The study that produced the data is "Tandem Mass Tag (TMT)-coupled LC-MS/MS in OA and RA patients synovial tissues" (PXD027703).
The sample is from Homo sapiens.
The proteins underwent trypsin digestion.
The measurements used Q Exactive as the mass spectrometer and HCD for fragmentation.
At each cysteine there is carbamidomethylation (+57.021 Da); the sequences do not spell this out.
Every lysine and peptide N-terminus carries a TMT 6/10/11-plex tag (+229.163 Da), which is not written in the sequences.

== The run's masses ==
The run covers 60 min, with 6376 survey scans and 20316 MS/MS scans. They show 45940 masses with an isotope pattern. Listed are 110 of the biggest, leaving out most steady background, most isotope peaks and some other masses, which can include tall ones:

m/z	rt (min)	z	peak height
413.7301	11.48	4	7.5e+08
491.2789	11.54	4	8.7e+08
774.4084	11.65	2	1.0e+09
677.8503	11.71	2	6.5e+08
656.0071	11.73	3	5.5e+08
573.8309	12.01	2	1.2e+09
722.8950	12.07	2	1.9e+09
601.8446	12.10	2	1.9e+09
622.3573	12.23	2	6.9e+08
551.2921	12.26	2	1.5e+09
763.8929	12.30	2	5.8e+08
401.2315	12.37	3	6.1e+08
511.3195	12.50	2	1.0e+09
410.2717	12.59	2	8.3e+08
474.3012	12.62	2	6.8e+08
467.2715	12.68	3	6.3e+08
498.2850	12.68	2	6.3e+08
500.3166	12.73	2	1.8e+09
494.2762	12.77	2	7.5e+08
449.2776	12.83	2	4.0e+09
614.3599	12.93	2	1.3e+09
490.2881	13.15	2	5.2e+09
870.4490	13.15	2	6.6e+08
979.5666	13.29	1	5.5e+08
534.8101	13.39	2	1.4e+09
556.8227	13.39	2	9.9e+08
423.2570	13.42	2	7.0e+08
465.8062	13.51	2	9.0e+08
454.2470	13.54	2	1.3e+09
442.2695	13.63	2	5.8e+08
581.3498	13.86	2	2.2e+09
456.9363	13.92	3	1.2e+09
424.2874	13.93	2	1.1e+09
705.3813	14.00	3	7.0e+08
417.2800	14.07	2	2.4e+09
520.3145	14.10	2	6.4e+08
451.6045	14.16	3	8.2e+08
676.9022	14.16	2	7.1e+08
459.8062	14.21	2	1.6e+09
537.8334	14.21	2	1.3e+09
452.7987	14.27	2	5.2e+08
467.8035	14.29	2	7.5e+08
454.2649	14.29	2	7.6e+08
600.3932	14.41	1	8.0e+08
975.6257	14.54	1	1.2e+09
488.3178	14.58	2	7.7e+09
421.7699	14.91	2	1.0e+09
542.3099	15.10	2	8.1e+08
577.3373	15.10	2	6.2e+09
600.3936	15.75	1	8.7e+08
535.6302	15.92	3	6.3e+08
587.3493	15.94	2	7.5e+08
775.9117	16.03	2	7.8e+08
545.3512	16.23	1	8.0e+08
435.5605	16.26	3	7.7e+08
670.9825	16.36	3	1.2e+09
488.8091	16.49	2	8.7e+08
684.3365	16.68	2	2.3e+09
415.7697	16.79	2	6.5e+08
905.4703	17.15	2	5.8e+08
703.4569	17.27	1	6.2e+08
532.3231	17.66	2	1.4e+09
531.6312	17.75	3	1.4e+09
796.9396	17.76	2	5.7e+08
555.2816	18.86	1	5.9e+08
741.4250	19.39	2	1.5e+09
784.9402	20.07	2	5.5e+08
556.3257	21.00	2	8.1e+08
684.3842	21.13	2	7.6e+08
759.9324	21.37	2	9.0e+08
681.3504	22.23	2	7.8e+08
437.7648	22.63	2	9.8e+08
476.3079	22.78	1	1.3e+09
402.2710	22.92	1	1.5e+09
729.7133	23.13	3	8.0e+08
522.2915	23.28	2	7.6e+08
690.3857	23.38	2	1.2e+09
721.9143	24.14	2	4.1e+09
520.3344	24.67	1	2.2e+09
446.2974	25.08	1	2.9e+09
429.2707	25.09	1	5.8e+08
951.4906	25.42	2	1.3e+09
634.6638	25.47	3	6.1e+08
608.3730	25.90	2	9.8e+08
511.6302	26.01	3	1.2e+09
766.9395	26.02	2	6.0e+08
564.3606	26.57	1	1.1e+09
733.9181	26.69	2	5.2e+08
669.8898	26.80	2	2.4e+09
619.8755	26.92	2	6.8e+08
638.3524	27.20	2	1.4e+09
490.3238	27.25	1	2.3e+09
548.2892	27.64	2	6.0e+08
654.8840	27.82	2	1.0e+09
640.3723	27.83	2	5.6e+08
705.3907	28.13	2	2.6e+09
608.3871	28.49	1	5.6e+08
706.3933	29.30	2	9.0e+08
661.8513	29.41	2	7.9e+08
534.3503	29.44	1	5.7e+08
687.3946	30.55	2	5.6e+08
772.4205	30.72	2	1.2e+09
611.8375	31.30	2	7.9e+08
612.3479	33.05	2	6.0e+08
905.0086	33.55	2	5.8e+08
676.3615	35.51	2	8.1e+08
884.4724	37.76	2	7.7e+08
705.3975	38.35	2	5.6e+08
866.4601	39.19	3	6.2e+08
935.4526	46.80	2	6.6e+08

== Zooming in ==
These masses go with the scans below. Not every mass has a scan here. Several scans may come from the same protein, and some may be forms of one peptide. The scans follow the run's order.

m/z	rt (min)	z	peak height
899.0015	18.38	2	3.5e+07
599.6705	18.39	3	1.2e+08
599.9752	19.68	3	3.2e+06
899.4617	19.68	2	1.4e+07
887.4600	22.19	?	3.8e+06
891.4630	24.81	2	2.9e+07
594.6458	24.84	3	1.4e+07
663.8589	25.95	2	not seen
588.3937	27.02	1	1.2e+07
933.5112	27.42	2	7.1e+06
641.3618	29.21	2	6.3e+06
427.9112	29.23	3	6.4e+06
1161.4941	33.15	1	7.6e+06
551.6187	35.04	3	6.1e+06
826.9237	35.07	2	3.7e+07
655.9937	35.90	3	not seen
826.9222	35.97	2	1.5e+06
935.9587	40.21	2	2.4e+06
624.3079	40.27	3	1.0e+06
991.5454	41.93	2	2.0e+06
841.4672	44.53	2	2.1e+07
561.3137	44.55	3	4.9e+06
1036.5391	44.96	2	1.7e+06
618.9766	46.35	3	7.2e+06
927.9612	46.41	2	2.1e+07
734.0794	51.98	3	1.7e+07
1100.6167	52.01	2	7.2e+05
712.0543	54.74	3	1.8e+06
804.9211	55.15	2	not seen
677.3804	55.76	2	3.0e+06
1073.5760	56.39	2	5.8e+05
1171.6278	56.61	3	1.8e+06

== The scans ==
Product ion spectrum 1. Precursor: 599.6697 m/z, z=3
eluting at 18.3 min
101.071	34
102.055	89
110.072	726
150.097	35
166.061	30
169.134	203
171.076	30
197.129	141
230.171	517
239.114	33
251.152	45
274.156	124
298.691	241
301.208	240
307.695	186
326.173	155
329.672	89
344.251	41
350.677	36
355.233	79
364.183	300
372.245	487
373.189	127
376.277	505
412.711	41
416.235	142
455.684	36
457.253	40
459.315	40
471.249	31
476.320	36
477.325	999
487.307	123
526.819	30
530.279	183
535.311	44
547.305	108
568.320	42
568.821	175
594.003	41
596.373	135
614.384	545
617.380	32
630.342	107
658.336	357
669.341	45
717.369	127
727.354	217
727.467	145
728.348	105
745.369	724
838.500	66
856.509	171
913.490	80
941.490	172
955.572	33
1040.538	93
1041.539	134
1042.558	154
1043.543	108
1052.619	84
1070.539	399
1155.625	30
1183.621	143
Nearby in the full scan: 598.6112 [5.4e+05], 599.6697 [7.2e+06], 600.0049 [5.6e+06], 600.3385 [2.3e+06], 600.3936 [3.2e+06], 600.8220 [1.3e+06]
Peptide matches:
  GENQSPVELHTK (firm, 99%)
Labelled peaks: immonium Q at 101.071, immonium E at 102.055, immonium H at 110.072, internal PV-CO at 169.134, internal PV at 197.129, cleaved tag at 230.171, internal HT at 239.114, internal LH at 251.152, y3-H2O 2+ at 298.691, y3 2+ at 307.695, internal PVE at 326.173, y4-H2O 2+ at 355.233, y1 at 376.277, b2 at 416.235, y2-H2O at 459.315, y2 at 477.325, y7 2+ at 526.819, b3 at 530.279, y3-H2O at 596.373, y3 at 614.384, a4 at 630.342, b4 at 658.336, a5 at 717.369, b5-H2O at 727.354, y4 at 727.467, b5-NH3 at 728.348, b5 at 745.369, y5-H2O at 838.500, y5 at 856.509, a7 at 913.490, b7 at 941.490, y6 at 955.572, b8 at 1070.539, a9 at 1155.625, b9 at 1183.621

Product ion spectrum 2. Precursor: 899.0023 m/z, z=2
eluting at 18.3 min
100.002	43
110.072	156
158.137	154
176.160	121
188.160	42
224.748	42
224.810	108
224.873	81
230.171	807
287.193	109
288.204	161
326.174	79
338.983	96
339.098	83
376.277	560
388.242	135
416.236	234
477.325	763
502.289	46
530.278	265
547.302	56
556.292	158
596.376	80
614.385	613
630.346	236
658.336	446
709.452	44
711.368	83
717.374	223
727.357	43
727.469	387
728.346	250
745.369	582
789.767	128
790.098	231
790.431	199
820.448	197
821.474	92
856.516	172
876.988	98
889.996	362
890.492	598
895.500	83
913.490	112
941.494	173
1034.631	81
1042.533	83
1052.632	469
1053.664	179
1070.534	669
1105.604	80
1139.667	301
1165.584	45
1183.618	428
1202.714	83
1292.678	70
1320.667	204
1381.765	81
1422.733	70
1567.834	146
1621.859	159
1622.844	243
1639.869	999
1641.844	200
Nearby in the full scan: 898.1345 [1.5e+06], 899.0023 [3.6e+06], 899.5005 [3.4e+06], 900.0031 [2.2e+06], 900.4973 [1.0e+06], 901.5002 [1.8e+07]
The same neutral mass as scan 1, at another charge and at about the same time. Recurring here: scan 1's b7, b8, b9, y1, y2, y3, y4 and y5.
Peptide matches:
  GENQSPVELHTK (firm, 99%)
Labelled peaks: immonium H at 110.072, cleaved tag at 230.171, b1 at 287.193, internal PVE at 326.174, y1 at 376.277, a2 at 388.242, b2 at 416.236, y2 at 477.325, a3 at 502.289, b3 at 530.278, y3-H2O at 596.376, y3 at 614.385, a4 at 630.346, b4 at 658.336, y4-H2O at 709.452, b11 2+ at 711.368, a5 at 717.374, b5-H2O at 727.357, y4 at 727.469, b5-NH3 at 728.346, b5 at 745.369, y5 at 856.516, prec-H2O 2+ at 889.996, prec-NH3 2+ at 890.492, b7 at 941.494, y7-H2O at 1034.631, a8 at 1042.533, y7 at 1052.632, b8 at 1070.534, y8 at 1139.667, b9 at 1183.618, a10 at 1292.678, b10 at 1320.667, y10 at 1381.765

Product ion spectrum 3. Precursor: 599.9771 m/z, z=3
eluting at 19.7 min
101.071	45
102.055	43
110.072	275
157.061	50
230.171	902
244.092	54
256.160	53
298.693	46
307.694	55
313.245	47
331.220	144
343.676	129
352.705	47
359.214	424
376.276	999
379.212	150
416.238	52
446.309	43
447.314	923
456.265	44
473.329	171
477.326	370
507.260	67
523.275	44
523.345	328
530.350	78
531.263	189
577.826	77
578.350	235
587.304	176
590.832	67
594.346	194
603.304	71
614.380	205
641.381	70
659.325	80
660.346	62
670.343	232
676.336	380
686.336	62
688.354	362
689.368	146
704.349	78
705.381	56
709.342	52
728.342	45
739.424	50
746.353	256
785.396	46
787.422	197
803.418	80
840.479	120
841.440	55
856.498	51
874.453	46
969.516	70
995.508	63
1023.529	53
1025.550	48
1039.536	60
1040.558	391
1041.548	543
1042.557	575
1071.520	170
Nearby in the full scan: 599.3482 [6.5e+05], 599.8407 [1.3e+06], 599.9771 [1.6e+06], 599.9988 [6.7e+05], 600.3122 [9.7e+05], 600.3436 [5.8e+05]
Peptide matches:
  EPMTVSSDQM(+15.99)AK (firm, 99%)
Labelled peaks: immonium Q at 101.071, immonium E at 102.055, cleaved tag at 230.171, a1 at 331.220, b1 at 359.214, y1 at 376.276, y2 at 447.314, b2 at 456.265, y3-CH4SO at 530.350, b3 at 587.304, y3 at 594.346, b4-H2O at 670.343, b4 at 688.354, y4-NH3 at 705.381, b5 at 787.422, b6 at 874.453

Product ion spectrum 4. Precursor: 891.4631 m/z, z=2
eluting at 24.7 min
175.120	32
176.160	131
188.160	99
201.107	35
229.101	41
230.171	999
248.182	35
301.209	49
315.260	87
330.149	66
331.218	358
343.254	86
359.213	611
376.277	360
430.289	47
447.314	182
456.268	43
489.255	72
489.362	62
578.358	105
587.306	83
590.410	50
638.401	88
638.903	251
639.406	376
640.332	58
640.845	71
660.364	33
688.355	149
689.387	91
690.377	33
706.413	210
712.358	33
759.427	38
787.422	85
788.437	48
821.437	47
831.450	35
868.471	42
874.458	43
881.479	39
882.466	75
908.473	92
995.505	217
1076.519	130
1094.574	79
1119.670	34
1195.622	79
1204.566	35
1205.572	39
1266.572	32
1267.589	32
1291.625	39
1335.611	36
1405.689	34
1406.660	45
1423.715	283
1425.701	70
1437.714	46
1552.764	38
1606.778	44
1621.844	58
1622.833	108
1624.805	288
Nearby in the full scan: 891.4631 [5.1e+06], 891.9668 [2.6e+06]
Relative to scan 3, the neutral mass is about 16.00 Da lighter. The peaks in common include scan 3's b1, b2, b3, b4, b5, b6, y1 and y2. Moved by the same mass: that scan's y3 to 578.358.
Peptide matches:
  EPMTVSSDQMAK (firm, 99%)
Labelled peaks: internal PM-CO at 201.107, internal PM at 229.101, cleaved tag at 230.171, internal PMT at 330.149, a1 at 331.218, b1 at 359.213, y1 at 376.277, y2-NH3 at 430.289, y2 at 447.314, b2 at 456.268, y7-H2O 2+ at 489.255, y3 at 578.358, b3 at 587.306, a4 at 660.364, b4 at 688.355, y4-NH3 at 689.387, y4 at 706.413, y11 2+ at 712.358, a5 at 759.427, b5 at 787.422, y5 at 821.437, b6 at 874.458, prec-H2O 2+ at 882.466, y6 at 908.473, y7 at 995.505, b8 at 1076.519, y8 at 1094.574, y9 at 1195.622, b9 at 1204.566, b9 M+1 at 1205.572, b10 at 1335.611, b11 at 1406.660, y11 at 1423.715

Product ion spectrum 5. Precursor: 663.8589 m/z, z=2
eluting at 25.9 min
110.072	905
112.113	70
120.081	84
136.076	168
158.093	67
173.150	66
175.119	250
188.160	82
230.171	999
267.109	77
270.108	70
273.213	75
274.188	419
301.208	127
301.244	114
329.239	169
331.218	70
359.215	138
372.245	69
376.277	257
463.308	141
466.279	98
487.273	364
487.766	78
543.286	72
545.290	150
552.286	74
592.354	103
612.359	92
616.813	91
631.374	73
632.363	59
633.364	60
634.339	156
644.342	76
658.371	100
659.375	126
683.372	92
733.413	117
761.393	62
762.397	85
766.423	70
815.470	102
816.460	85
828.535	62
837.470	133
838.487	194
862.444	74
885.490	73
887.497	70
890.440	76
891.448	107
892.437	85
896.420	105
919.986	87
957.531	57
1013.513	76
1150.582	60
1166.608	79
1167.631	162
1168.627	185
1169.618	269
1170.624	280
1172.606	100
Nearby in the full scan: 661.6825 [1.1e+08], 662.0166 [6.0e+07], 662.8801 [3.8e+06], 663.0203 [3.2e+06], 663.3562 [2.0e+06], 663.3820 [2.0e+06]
Peptide matches:
  EVADCFK (good, 90%)
Labelled peaks: immonium F at 120.081, cleaved tag at 230.171, a1 at 331.218, b1 at 359.215, y1 at 376.277, b4 at 644.342, y3 at 683.372

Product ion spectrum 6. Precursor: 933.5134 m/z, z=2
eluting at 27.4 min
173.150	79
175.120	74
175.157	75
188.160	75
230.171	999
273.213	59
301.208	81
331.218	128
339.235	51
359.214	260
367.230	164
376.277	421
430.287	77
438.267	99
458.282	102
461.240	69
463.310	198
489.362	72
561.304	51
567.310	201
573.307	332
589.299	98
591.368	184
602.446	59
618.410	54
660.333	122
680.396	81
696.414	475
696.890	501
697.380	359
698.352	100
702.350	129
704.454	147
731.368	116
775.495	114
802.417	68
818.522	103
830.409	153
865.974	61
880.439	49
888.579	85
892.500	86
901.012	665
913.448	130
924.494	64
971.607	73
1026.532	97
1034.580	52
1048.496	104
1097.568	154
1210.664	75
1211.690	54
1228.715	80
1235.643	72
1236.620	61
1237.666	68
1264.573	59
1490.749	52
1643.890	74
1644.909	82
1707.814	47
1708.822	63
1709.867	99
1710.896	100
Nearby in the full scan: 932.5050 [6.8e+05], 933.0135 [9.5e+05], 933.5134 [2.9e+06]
Peptide matches:
  ACQAATTDSELLK (good, 90%)
Labelled peaks: cleaved tag at 230.171, a1 at 273.213, b1 at 301.208, y1 at 376.277, b2 at 461.240, y2 at 489.362, a3 at 561.304, b3 at 589.299, y3 at 602.446, b4 at 660.333, b5 at 731.368, y5 at 818.522, b8 at 1048.496, b10 at 1264.573, b12 at 1490.749
Likely interfering peptide: EVDEQM(+15.99)LAIQSK (2+, m/z 933.01): b2 at 458.282, y2 at 463.310, b3 at 573.307, y3 at 591.368, b4 at 702.350, y4 at 704.454, y5 at 775.495, b5 at 830.409, y6 at 888.579

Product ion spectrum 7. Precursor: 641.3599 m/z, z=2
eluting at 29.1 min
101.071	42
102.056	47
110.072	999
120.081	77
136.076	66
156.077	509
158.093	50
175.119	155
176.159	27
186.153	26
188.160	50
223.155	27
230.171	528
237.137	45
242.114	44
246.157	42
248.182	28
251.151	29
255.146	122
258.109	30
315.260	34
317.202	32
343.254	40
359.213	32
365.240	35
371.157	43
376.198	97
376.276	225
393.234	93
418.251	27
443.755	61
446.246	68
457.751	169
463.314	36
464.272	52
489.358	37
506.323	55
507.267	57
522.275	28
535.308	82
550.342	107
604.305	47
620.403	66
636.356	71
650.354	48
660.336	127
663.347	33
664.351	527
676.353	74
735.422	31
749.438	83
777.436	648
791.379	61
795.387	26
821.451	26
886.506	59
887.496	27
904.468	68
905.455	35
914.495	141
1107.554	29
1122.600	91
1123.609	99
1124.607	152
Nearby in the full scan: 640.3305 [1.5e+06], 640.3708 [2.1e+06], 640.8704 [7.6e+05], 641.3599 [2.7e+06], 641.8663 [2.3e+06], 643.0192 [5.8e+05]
Peptide matches:
  YAAELHLVH (firm, 99%)
Labelled peaks: immonium E at 102.056, immonium H at 110.072, immonium Y at 136.076, y1 at 156.077, internal LH-CO at 223.155, cleaved tag at 230.171, y2-H2O at 237.137, internal LH at 251.151, y2 at 255.146, a1 at 365.240, b1 at 393.234, b6 2+ at 457.751, b2 at 464.272, b3 at 535.308, a4 at 636.356, b4 at 664.351, a5 at 749.438, b5 at 777.436, a6 at 886.506, b6 at 914.495

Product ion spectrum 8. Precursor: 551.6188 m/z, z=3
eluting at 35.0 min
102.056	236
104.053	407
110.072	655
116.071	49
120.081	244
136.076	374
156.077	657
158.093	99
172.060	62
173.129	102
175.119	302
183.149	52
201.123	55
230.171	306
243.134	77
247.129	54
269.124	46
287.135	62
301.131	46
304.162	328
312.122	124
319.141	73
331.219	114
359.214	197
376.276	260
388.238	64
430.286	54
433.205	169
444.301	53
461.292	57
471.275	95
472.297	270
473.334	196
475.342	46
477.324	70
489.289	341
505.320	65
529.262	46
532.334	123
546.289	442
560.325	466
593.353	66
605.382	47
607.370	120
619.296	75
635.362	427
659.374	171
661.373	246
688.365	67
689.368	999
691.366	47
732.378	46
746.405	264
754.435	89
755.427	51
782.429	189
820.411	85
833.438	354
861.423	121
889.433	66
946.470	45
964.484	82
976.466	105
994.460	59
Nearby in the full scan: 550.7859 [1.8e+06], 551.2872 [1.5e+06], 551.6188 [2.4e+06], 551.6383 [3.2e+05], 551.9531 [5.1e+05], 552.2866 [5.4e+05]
Peptide matches:
  TGTAEMSSILEER (firm, 99%)
Labelled peaks: immonium E at 102.056, immonium M at 104.053, y1-NH3 at 158.093, internal SI-CO at 173.129, y1 at 175.119, internal SI at 201.123, cleaved tag at 230.171, internal LE at 243.134, y2-NH3 at 287.135, y2 at 304.162, b1 at 331.219, b2 at 388.238, y3 at 433.205, a3 at 461.292, b3-H2O at 471.275, b3 at 489.289, y4-NH3 at 529.262, a4 at 532.334, y4 at 546.289, b4 at 560.325, y5 at 659.374, a5 at 661.373, b5 at 689.368, y6 at 746.405, b6 at 820.411, y7 at 833.438, b7-H2O at 889.433, y8-H2O at 946.470, y8 at 964.484, b8-H2O at 976.466

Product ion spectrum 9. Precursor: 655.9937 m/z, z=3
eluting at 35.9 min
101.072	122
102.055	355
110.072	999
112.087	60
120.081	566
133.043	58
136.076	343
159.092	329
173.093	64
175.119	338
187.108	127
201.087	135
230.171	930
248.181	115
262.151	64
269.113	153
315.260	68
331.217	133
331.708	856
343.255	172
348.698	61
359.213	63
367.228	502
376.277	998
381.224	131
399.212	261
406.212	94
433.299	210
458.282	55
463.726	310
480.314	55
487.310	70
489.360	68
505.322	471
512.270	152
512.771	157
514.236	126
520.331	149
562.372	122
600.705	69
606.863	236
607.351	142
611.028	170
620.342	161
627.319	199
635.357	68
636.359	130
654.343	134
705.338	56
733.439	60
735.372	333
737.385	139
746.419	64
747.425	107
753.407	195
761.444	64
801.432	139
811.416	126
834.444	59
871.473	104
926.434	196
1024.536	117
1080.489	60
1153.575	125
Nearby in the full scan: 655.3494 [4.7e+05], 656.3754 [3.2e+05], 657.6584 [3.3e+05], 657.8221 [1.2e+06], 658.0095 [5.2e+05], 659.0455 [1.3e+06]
Peptide matches:
  LHTDDDLNWLDHSR (firm, 99%)
Labelled peaks: immonium H at 110.072, immonium R-NH3 at 112.087, immonium W at 159.092, y1 at 175.119, cleaved tag at 230.171, y2 at 262.151, a1 at 315.260, b1 at 343.255, b4 2+ at 348.698, y3 at 399.212, b5 2+ at 406.212, b6 2+ at 463.726, b2 at 480.314, y4 at 514.236, y5 at 627.319, b5 at 811.416, b8 at 1153.575

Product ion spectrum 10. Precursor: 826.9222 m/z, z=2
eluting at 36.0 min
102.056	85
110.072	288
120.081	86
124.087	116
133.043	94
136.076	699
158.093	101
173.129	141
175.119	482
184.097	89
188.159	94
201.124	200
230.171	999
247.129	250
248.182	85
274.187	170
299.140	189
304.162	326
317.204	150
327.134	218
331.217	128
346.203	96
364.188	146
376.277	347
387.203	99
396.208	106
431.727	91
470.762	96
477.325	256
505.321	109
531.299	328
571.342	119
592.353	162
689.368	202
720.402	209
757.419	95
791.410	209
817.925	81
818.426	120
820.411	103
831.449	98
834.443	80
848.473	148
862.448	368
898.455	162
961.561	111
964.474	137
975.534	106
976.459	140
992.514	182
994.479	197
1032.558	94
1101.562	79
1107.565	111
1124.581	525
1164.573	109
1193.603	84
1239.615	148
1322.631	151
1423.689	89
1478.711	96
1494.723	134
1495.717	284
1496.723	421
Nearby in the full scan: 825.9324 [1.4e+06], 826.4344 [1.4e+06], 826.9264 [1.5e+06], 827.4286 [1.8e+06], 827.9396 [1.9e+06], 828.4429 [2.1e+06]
Same neutral mass as scan 8, in a different charge state. The peaks in common include scan 8's b1, b5, b6, y1, y2 and y8.
Peptide matches:
  TGTAEMSSILEER (firm, 99%)
Labelled peaks: immonium E at 102.056, y1-NH3 at 158.093, y1 at 175.119, cleaved tag at 230.171, y2 at 304.162, b1 at 331.217, b5 at 689.368, prec-H2O 2+ at 817.925, prec-H2O 2+ M+1 at 818.426, b6 at 820.411, y8 at 964.474, b8-H2O at 976.459, b8 at 994.479, b9 at 1107.565, y10 at 1164.573, y12 at 1322.631, b12 at 1478.711

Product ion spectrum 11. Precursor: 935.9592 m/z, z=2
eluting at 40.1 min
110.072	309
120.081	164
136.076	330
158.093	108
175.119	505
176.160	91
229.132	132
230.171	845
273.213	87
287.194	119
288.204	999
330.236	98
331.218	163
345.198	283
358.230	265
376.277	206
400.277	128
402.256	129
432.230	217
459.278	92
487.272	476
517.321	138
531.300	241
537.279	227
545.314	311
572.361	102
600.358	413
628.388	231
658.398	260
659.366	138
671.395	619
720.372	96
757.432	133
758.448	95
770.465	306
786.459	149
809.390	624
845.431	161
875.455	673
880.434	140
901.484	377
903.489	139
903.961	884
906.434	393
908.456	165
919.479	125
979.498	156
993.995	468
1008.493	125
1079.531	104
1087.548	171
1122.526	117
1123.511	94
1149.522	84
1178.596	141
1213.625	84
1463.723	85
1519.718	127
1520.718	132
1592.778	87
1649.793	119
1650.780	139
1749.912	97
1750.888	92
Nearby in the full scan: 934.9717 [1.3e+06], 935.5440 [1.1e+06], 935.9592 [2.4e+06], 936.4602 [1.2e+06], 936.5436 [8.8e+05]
Peptide matches:
  DSLLQDGEFSM(+15.99)DLR (firm, 99%)
Labelled peaks: immonium F at 120.081, y1-NH3 at 158.093, y1 at 175.119, cleaved tag at 230.171, y2 at 288.204, b1 at 345.198, b2 at 432.230, a3 at 517.321, b3 at 545.314, b4 at 658.398, y6-CH4SO at 720.372, b5 at 786.459, b6 at 901.484, prec-CH4SO 2+ at 903.961, y8-CH4SO at 906.434, b8 at 1087.548, y10-CH4SO at 1149.522, b12-CH4SO at 1519.718, b12-CH4SO M+1 at 1520.718

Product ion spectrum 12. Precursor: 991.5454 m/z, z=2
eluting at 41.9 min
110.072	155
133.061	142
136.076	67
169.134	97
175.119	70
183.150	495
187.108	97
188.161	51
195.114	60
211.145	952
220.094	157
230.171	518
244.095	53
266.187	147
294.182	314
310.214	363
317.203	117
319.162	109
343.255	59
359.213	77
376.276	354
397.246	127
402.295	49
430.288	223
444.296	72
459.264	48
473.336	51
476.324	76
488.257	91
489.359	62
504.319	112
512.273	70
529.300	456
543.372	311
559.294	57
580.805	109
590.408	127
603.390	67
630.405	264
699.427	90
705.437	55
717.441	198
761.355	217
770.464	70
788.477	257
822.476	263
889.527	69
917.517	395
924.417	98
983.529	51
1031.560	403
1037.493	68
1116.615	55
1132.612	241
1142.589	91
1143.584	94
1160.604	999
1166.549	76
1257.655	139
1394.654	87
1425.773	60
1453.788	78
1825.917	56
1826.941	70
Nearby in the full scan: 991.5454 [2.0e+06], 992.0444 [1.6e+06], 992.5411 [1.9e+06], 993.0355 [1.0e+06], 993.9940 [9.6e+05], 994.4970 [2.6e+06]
Peptide matches:
  SLLSSAENEPPVPLVSN (good, 90%)
Labelled peaks: y1 at 133.061, internal PL-CO at 183.150, internal VS at 187.108, internal PP at 195.114, internal PL at 211.145, y2 at 220.094, cleaved tag at 230.171, internal EN at 244.095, internal PPV at 294.182, internal VPL at 310.214, b1 at 317.203, y3 at 319.162, internal PLVS at 397.246, a2 at 402.295, b2 at 430.288, internal PPVPL at 504.319, y5-NH3 at 512.273, y5 at 529.300, b3 at 543.372, internal PPVPLV at 603.390, b4 at 630.405, b5-H2O at 699.427, b5 at 717.441, b6-H2O at 770.464, b6 at 788.477, y8 at 822.476, a7 at 889.527, b7 at 917.517, b8 at 1031.560, a9 at 1132.612, b9-H2O at 1142.589, b9-NH3 at 1143.584, b9 at 1160.604, b10 at 1257.655, b12 at 1453.788

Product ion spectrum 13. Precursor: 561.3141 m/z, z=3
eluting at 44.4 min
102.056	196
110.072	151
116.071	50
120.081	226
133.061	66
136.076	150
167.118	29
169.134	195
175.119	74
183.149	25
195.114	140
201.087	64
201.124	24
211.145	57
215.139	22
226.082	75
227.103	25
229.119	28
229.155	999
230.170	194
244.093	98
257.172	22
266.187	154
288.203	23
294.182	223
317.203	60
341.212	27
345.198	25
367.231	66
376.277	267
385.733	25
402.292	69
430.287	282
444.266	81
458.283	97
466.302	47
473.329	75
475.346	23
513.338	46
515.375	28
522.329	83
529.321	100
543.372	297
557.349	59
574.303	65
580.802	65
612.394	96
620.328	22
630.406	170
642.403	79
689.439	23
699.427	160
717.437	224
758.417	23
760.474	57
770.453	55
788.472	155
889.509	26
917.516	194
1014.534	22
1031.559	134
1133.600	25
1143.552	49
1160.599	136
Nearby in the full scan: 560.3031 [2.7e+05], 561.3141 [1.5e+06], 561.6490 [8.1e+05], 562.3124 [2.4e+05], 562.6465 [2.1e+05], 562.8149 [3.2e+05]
Compared with scan 12, this peptide measures about 300.16 Da lighter. Shared peaks include scan 12's b2, b3, b4, b5, b6, b7, b8 and b9. Moved by the same mass: scan 12's y8 to 522.329 (y5 here).
Peptide matches:
  SLLSSAENEPPVPL (firm, 99%)
Labelled peaks: immonium E at 102.056, internal PP-CO at 167.118, internal PP at 195.114, internal AE at 201.087, internal LS at 201.124, y2-H2O at 211.145, internal EN-H2O at 226.082, internal EP at 227.103, y2 at 229.155, cleaved tag at 230.170, internal EN at 244.093, internal PPV at 294.182, b1 at 317.203, a2 at 402.292, b2 at 430.287, a3 at 515.375, y5 at 522.329, b3 at 543.372, b4-H2O at 612.394, b4 at 630.406, a5 at 689.439, b5-H2O at 699.427, b5 at 717.437, a6 at 760.474, b6 at 788.472, b7 at 917.516, b8-NH3 at 1014.534, b8 at 1031.559, b9 at 1160.599

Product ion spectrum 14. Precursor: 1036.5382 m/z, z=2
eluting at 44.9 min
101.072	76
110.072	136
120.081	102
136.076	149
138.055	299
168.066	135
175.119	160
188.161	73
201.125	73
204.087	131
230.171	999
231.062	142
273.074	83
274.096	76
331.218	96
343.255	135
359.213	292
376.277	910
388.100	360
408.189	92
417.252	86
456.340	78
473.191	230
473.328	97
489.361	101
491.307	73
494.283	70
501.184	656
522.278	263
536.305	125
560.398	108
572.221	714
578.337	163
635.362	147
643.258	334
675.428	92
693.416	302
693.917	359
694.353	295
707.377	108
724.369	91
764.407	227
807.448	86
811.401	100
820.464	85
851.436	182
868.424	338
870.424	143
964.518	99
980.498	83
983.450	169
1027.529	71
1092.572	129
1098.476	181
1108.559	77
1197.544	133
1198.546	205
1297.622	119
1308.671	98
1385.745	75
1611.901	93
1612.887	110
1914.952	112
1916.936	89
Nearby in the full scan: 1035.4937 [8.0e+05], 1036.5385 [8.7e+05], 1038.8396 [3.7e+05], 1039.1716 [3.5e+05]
Peptide matches:
  EYLESLQCLESDK (firm, 99%)
Labelled peaks: immonium Q at 101.072, immonium Y at 136.076, cleaved tag at 230.171, a1 at 331.218, b1 at 359.213, y1 at 376.277, y2 at 491.307, a2 at 494.283, b2 at 522.278, y3 at 578.337, b3 at 635.362, y4 at 707.377, b4 at 764.407, y5 at 820.464, b5 at 851.436, b6 at 964.518, y6 at 980.498, prec-H2O 2+ at 1027.529, b7 at 1092.572, y7 at 1108.559, y9 at 1308.671

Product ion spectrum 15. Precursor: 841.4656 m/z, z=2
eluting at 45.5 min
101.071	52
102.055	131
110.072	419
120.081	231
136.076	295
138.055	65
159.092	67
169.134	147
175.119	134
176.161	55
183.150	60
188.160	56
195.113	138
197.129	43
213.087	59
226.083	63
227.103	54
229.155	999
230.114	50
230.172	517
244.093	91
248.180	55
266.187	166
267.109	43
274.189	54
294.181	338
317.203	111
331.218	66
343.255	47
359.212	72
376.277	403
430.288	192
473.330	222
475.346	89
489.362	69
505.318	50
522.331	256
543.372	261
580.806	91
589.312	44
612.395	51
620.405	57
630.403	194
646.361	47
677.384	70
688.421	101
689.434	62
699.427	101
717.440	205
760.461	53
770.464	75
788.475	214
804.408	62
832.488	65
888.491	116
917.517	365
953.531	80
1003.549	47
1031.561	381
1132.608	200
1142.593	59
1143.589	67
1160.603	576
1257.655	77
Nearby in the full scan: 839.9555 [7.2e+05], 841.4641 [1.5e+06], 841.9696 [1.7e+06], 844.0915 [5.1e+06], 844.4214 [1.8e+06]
Same neutral mass as scan 13, in a different charge state. Shared peaks include that scan's b4, b5, b6, b7, b8, b9, y2 and y5.
Peptide matches:
  SLLSSAENEPPVPL (firm, 99%)
Labelled peaks: immonium E at 102.055, internal PV-CO at 169.134, internal PP at 195.113, internal PV at 197.129, internal EN-H2O at 226.083, internal EP at 227.103, y2 at 229.155, cleaved tag at 230.172, internal EN at 244.093, internal PPV at 294.181, b1 at 317.203, b2 at 430.288, y5 at 522.331, b3 at 543.372, b4-H2O at 612.395, b4 at 630.403, b5-H2O at 699.427, b5 at 717.440, b6-H2O at 770.464, b6 at 788.475, b7 at 917.517, b8 at 1031.561, a9 at 1132.608, b9-H2O at 1142.593, b9-H2O M+1 at 1143.589, b9 at 1160.603, b10 at 1257.655

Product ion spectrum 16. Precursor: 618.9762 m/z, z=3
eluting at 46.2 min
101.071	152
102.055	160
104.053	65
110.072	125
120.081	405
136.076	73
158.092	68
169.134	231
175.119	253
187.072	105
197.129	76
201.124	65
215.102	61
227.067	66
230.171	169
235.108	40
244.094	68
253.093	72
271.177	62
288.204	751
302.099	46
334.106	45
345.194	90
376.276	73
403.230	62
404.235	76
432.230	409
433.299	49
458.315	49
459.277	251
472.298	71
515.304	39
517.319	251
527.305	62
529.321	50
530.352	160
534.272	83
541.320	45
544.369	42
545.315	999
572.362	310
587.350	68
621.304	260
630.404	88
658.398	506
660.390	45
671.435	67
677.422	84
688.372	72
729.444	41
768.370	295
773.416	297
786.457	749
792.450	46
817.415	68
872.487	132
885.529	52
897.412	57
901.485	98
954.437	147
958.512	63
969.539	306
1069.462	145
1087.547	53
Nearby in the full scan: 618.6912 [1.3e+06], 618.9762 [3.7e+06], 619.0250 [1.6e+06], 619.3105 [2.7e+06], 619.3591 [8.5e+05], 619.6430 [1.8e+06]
Against scan 11, this peptide measures about 16.00 Da lighter. Shared peaks include that scan's b2, b3, b4, b5, b6, b8, y1 and y2.
Peptide matches:
  DSLLQDGEFSMDLR (firm, 99%)
Labelled peaks: immonium Q at 101.071, immonium E at 102.055, immonium M at 104.053, immonium F at 120.081, y1-NH3 at 158.092, y1 at 175.119, internal GE at 187.072, internal SL at 201.124, cleaved tag at 230.171, internal FS at 235.108, internal QD at 244.094, y2-NH3 at 271.177, y2 at 288.204, internal DGE at 302.099, internal SMD at 334.106, b1 at 345.194, y3 at 403.230, a2 at 404.235, b2 at 432.230, a3 at 517.319, b3-H2O at 527.305, y4 at 534.272, b3 at 545.315, y5 at 621.304, a4 at 630.404, b4 at 658.398, y6 at 768.370, b5 at 786.457, y7 at 897.412, b6 at 901.485, y8 at 954.437, b7 at 958.512, y9 at 1069.462, b8 at 1087.547
Likely interfering peptide: TGAIVDVPVGEELLGR (3+, m/z 618.69): b3 at 459.277, b4 at 572.362, y5 at 587.350, b5 at 671.435, y7 at 773.416, y8 at 872.487, b7 at 885.529, y9 at 969.539

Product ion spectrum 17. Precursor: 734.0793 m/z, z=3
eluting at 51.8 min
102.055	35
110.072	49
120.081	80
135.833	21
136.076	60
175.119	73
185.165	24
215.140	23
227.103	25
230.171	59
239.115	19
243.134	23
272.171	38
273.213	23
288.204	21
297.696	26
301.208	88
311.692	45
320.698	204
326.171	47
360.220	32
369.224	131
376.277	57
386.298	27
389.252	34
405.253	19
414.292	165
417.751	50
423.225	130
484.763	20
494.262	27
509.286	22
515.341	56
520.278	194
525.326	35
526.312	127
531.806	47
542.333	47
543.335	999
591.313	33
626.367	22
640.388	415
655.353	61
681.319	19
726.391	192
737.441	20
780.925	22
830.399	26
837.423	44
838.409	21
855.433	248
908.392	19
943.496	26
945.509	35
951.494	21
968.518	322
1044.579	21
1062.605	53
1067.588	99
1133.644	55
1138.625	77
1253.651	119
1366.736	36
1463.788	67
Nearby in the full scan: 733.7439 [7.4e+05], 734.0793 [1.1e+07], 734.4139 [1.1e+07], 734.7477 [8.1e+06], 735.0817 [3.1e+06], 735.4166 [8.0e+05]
Peptide matches:
  AIEPPPLDAVIEAEHTLR (firm, 99%)
Labelled peaks: immonium E at 102.055, immonium H at 110.072, y1 at 175.119, internal TL at 215.140, internal EP at 227.103, cleaved tag at 230.171, internal HT at 239.115, internal IE at 243.134, a1 at 273.213, y2 at 288.204, b1 at 301.208, internal PLD at 326.171, a2 at 386.298, y3 at 389.252, internal PPPL at 405.253, b2 at 414.292, internal PPLD at 423.225, y8 2+ at 484.763, internal PPLDA at 494.262, y4-NH3 at 509.286, a3 at 515.341, internal PPPLD at 520.278, b3-H2O at 525.326, y4 at 526.312, b3 at 543.335, internal PPPLDA at 591.313, b4 at 640.388, y5 at 655.353, y6 at 726.391, b5 at 737.441, y14 2+ at 780.925, y7-H2O at 837.423, y7-NH3 at 838.409, y7 at 855.433, y8-NH3 at 951.494, y8 at 968.518, b8 at 1062.605, y9 at 1067.588, b9 at 1133.644, y10 at 1138.625, y11 at 1253.651, y12 at 1366.736, y13 at 1463.788

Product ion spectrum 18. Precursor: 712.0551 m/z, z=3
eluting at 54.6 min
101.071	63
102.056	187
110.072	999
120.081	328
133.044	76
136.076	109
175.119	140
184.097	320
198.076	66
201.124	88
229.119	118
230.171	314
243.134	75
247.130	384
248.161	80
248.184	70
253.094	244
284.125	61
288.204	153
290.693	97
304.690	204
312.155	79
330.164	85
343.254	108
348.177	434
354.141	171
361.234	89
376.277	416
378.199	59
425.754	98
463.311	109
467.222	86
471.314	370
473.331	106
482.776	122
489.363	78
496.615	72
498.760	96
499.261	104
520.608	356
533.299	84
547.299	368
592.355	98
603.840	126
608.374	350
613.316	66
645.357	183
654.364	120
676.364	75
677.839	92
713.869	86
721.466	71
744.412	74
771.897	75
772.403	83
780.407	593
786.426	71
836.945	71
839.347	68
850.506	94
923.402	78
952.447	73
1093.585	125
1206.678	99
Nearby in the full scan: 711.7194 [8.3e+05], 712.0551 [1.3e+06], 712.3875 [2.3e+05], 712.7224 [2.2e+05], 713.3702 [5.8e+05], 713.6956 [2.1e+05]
Peptide matches: unassigned

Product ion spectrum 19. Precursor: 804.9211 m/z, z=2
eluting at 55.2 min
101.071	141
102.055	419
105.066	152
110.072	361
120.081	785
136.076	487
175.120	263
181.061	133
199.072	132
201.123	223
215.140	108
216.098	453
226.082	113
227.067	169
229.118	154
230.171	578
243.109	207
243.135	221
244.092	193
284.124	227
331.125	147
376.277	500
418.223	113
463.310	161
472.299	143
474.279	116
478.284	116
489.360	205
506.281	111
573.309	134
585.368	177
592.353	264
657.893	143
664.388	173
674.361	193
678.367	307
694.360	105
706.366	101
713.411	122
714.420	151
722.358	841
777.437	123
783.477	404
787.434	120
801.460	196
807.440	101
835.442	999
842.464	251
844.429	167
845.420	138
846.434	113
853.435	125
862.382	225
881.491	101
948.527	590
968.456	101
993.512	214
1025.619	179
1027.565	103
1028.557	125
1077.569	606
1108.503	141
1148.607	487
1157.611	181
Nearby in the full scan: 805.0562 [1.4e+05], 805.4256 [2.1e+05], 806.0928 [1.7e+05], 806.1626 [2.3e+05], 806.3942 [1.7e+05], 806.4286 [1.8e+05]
Peptide matches:
  FESEILEAISQN (firm, 99%)
Labelled peaks: immonium Q at 101.071, immonium E at 102.055, immonium F at 120.081, cleaved tag at 230.171, y2-H2O at 243.109, y2-NH3 at 244.092, y3-NH3 at 331.125, a2 at 478.284, b2 at 506.281, a4 at 694.360, b4 at 722.358, b5 at 835.442, b6 at 948.527, b7 at 1077.569, b8 at 1148.607

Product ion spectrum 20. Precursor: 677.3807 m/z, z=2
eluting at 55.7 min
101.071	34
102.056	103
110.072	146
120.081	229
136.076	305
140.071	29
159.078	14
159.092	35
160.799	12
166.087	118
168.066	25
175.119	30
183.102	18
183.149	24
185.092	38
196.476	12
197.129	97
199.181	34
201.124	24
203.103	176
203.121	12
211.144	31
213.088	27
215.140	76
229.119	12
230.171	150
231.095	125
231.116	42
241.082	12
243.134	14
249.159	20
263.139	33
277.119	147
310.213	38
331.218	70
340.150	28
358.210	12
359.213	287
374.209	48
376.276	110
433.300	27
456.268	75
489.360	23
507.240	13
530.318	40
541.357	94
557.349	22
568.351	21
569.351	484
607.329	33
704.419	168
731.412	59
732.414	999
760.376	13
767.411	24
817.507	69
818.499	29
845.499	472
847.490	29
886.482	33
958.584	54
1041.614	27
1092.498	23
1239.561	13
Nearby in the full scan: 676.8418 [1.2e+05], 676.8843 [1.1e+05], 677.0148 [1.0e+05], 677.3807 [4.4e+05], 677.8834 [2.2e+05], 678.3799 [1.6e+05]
Peptide matches:
  EPIYIITEF (firm, 99%)
Labelled peaks: immonium E at 102.056, immonium F at 120.081, immonium Y at 136.076, y1 at 166.087, internal PI-CO at 183.149, internal IT-H2O at 197.129, internal PI at 211.144, internal IT at 215.140, cleaved tag at 230.171, y2-H2O at 277.119, a1 at 331.218, b1 at 359.213, internal PIY at 374.209, b2 at 456.268, a3 at 541.357, b3 at 569.351, a4 at 704.419, b4 at 732.414, a5 at 817.507, b5 at 845.499, b6 at 958.584, b7-H2O at 1041.614

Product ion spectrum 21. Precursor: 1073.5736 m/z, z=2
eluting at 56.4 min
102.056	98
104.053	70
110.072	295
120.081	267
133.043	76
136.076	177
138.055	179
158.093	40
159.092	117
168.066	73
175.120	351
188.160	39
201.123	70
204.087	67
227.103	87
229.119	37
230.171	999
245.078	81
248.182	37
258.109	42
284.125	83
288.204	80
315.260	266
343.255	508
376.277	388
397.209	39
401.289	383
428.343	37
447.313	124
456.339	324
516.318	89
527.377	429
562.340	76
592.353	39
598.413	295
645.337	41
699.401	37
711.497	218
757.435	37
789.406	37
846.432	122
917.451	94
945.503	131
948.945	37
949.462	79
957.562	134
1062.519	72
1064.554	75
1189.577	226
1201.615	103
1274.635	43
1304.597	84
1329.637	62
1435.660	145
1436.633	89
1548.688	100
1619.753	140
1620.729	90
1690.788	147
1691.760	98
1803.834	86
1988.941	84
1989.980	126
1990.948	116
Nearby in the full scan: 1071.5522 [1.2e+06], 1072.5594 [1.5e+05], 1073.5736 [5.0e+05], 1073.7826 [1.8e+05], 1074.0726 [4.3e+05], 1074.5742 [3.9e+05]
Peptide matches:
  LLAALMDDEVGSGEDLLR (firm, 99%)
Labelled peaks: immonium E at 102.056, immonium M at 104.053, y1-NH3 at 158.093, y1 at 175.120, internal EV-CO at 201.123, internal EV at 229.119, cleaved tag at 230.171, internal DE at 245.078, y2 at 288.204, a1 at 315.260, b1 at 343.255, y3 at 401.289, a2 at 428.343, b2 at 456.339, y4 at 516.318, b3 at 527.377, b4 at 598.413, b5 at 711.497, y7 at 789.406, y8 at 846.432, y9 at 945.503, b7 at 957.562, prec-H2O 2+ at 1064.554, y11 at 1189.577, y12 at 1304.597, y15 at 1619.753, y16 at 1690.788

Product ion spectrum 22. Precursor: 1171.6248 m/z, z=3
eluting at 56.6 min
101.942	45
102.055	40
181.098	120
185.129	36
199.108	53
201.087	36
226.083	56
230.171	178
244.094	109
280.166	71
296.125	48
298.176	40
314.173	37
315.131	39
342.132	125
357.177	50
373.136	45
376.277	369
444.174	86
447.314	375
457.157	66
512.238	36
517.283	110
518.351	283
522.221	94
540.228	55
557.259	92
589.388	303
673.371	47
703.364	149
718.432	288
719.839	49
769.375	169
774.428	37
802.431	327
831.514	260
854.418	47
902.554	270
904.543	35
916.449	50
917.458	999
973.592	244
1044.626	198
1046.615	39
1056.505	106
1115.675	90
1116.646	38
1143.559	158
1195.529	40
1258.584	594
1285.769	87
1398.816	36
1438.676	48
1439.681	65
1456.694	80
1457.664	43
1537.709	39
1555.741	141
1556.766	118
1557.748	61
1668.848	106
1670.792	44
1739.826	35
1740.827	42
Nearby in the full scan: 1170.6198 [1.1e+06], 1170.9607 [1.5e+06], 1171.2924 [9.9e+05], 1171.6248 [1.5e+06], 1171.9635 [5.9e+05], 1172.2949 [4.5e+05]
Peptide matches:
  GTEWVDPEDPTVIAETELLGAAASIEAAAK (firm, 98%)
Labelled peaks: immonium E at 102.055, internal PT-H2O at 181.098, internal IA at 185.129, internal PT at 199.108, internal AE at 201.087, cleaved tag at 230.171, internal PTV-H2O at 280.166, internal PTV at 298.176, internal IAE at 314.173, internal DPE at 342.132, y1 at 376.277, y2 at 447.314, internal DPED at 457.157, b3 at 517.283, y3 at 518.351, internal PEDPT at 540.228, y4 at 589.388, b4 at 703.364, y5 at 718.432, b5 at 802.431, y6 at 831.514, b6 at 917.458, b8 at 1143.559, b9 at 1258.584, b11-H2O at 1438.676, b11-H2O M+1 at 1439.681, b11 at 1456.694, b12 at 1555.741, b13 at 1668.848

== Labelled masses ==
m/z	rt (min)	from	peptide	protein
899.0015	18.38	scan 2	GENQSPVELHTK	CA3
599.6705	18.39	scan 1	GENQSPVELHTK	CA3
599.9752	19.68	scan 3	EPMTVSSDQM(+15.99)AK	CA3
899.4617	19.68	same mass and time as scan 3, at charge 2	EPMTVSSDQM(+15.99)AK	CA3
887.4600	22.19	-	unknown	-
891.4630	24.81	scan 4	EPMTVSSDQMAK	CA3
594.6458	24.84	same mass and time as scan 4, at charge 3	EPMTVSSDQMAK	CA3
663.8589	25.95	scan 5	EVADCFK	RANBP2
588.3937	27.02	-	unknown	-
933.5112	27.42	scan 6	ACQAATTDSELLK	TLN2
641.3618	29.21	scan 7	YAAELHLVH	CA3 (or a close relative)
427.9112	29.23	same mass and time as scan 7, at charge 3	YAAELHLVH	CA3 (or a close relative)
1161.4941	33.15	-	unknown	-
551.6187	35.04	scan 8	TGTAEMSSILEER	ATP5F1A
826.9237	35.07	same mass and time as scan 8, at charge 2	TGTAEMSSILEER	ATP5F1A
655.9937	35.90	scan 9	LHTDDDLNWLDHSR	TLN2
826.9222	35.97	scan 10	TGTAEMSSILEER	ATP5F1A
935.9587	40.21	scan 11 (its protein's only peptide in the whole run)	DSLLQDGEFSM(+15.99)DLR	PFN1 (rests on one peptide)
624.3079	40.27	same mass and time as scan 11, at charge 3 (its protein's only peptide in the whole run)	DSLLQDGEFSM(+15.99)DLR	PFN1 (rests on one peptide)
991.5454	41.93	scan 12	SLLSSAENEPPVPLVSN	CA3
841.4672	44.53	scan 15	SLLSSAENEPPVPL	CA3
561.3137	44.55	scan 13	SLLSSAENEPPVPL	CA3
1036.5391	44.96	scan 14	EYLESLQCLESDK	RANBP2 (or a close relative)
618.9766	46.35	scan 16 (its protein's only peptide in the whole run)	DSLLQDGEFSMDLR	PFN1 (rests on one peptide)
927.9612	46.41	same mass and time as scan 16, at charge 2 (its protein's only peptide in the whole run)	DSLLQDGEFSMDLR	PFN1 (rests on one peptide)
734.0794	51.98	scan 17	AIEPPPLDAVIEAEHTLR	DHX9
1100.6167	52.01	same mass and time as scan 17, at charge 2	AIEPPPLDAVIEAEHTLR	DHX9
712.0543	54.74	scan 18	unknown	-
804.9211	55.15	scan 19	FESEILEAISQN	DHX9
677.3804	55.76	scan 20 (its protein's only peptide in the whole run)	EPIYIITEF	HCK (rests on one peptide)
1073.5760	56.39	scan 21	LLAALMDDEVGSGEDLLR	TLN2
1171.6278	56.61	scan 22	GTEWVDPEDPTVIAETELLGAAASIEAAAK	TLN2

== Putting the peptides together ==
- Scans 1, 2, 3, 4, 7, 12, 13 and 15: 5 peptides of Carbonic anhydrase 3 (CA3, P07451). These scans cover residues 25-36, 114-122, 213-224 and 227-243 of its 260 residues. 1 of the peptides could also come from a close relative.
- Scans 5 and 14: 2 peptides of E3 SUMO-protein ligase RanBP2 (RANBP2, P49792). These scans cover residues 213-225 and 3028-3034 of its 3224 residues. 1 of the peptides could also come from a close relative.
- Scans 6, 9, 21 and 22: 4 peptides of Talin-2 (TLN2, Q9Y4G6). These scans cover residues 167-180, 596-613, 756-768 and 2293-2322 of its 2542 residues.
- Scans 17 and 19: 2 peptides of ATP-dependent RNA helicase A (DHX9, Q08211). These scans cover residues 393-404 and 820-837 of its 1270 residues.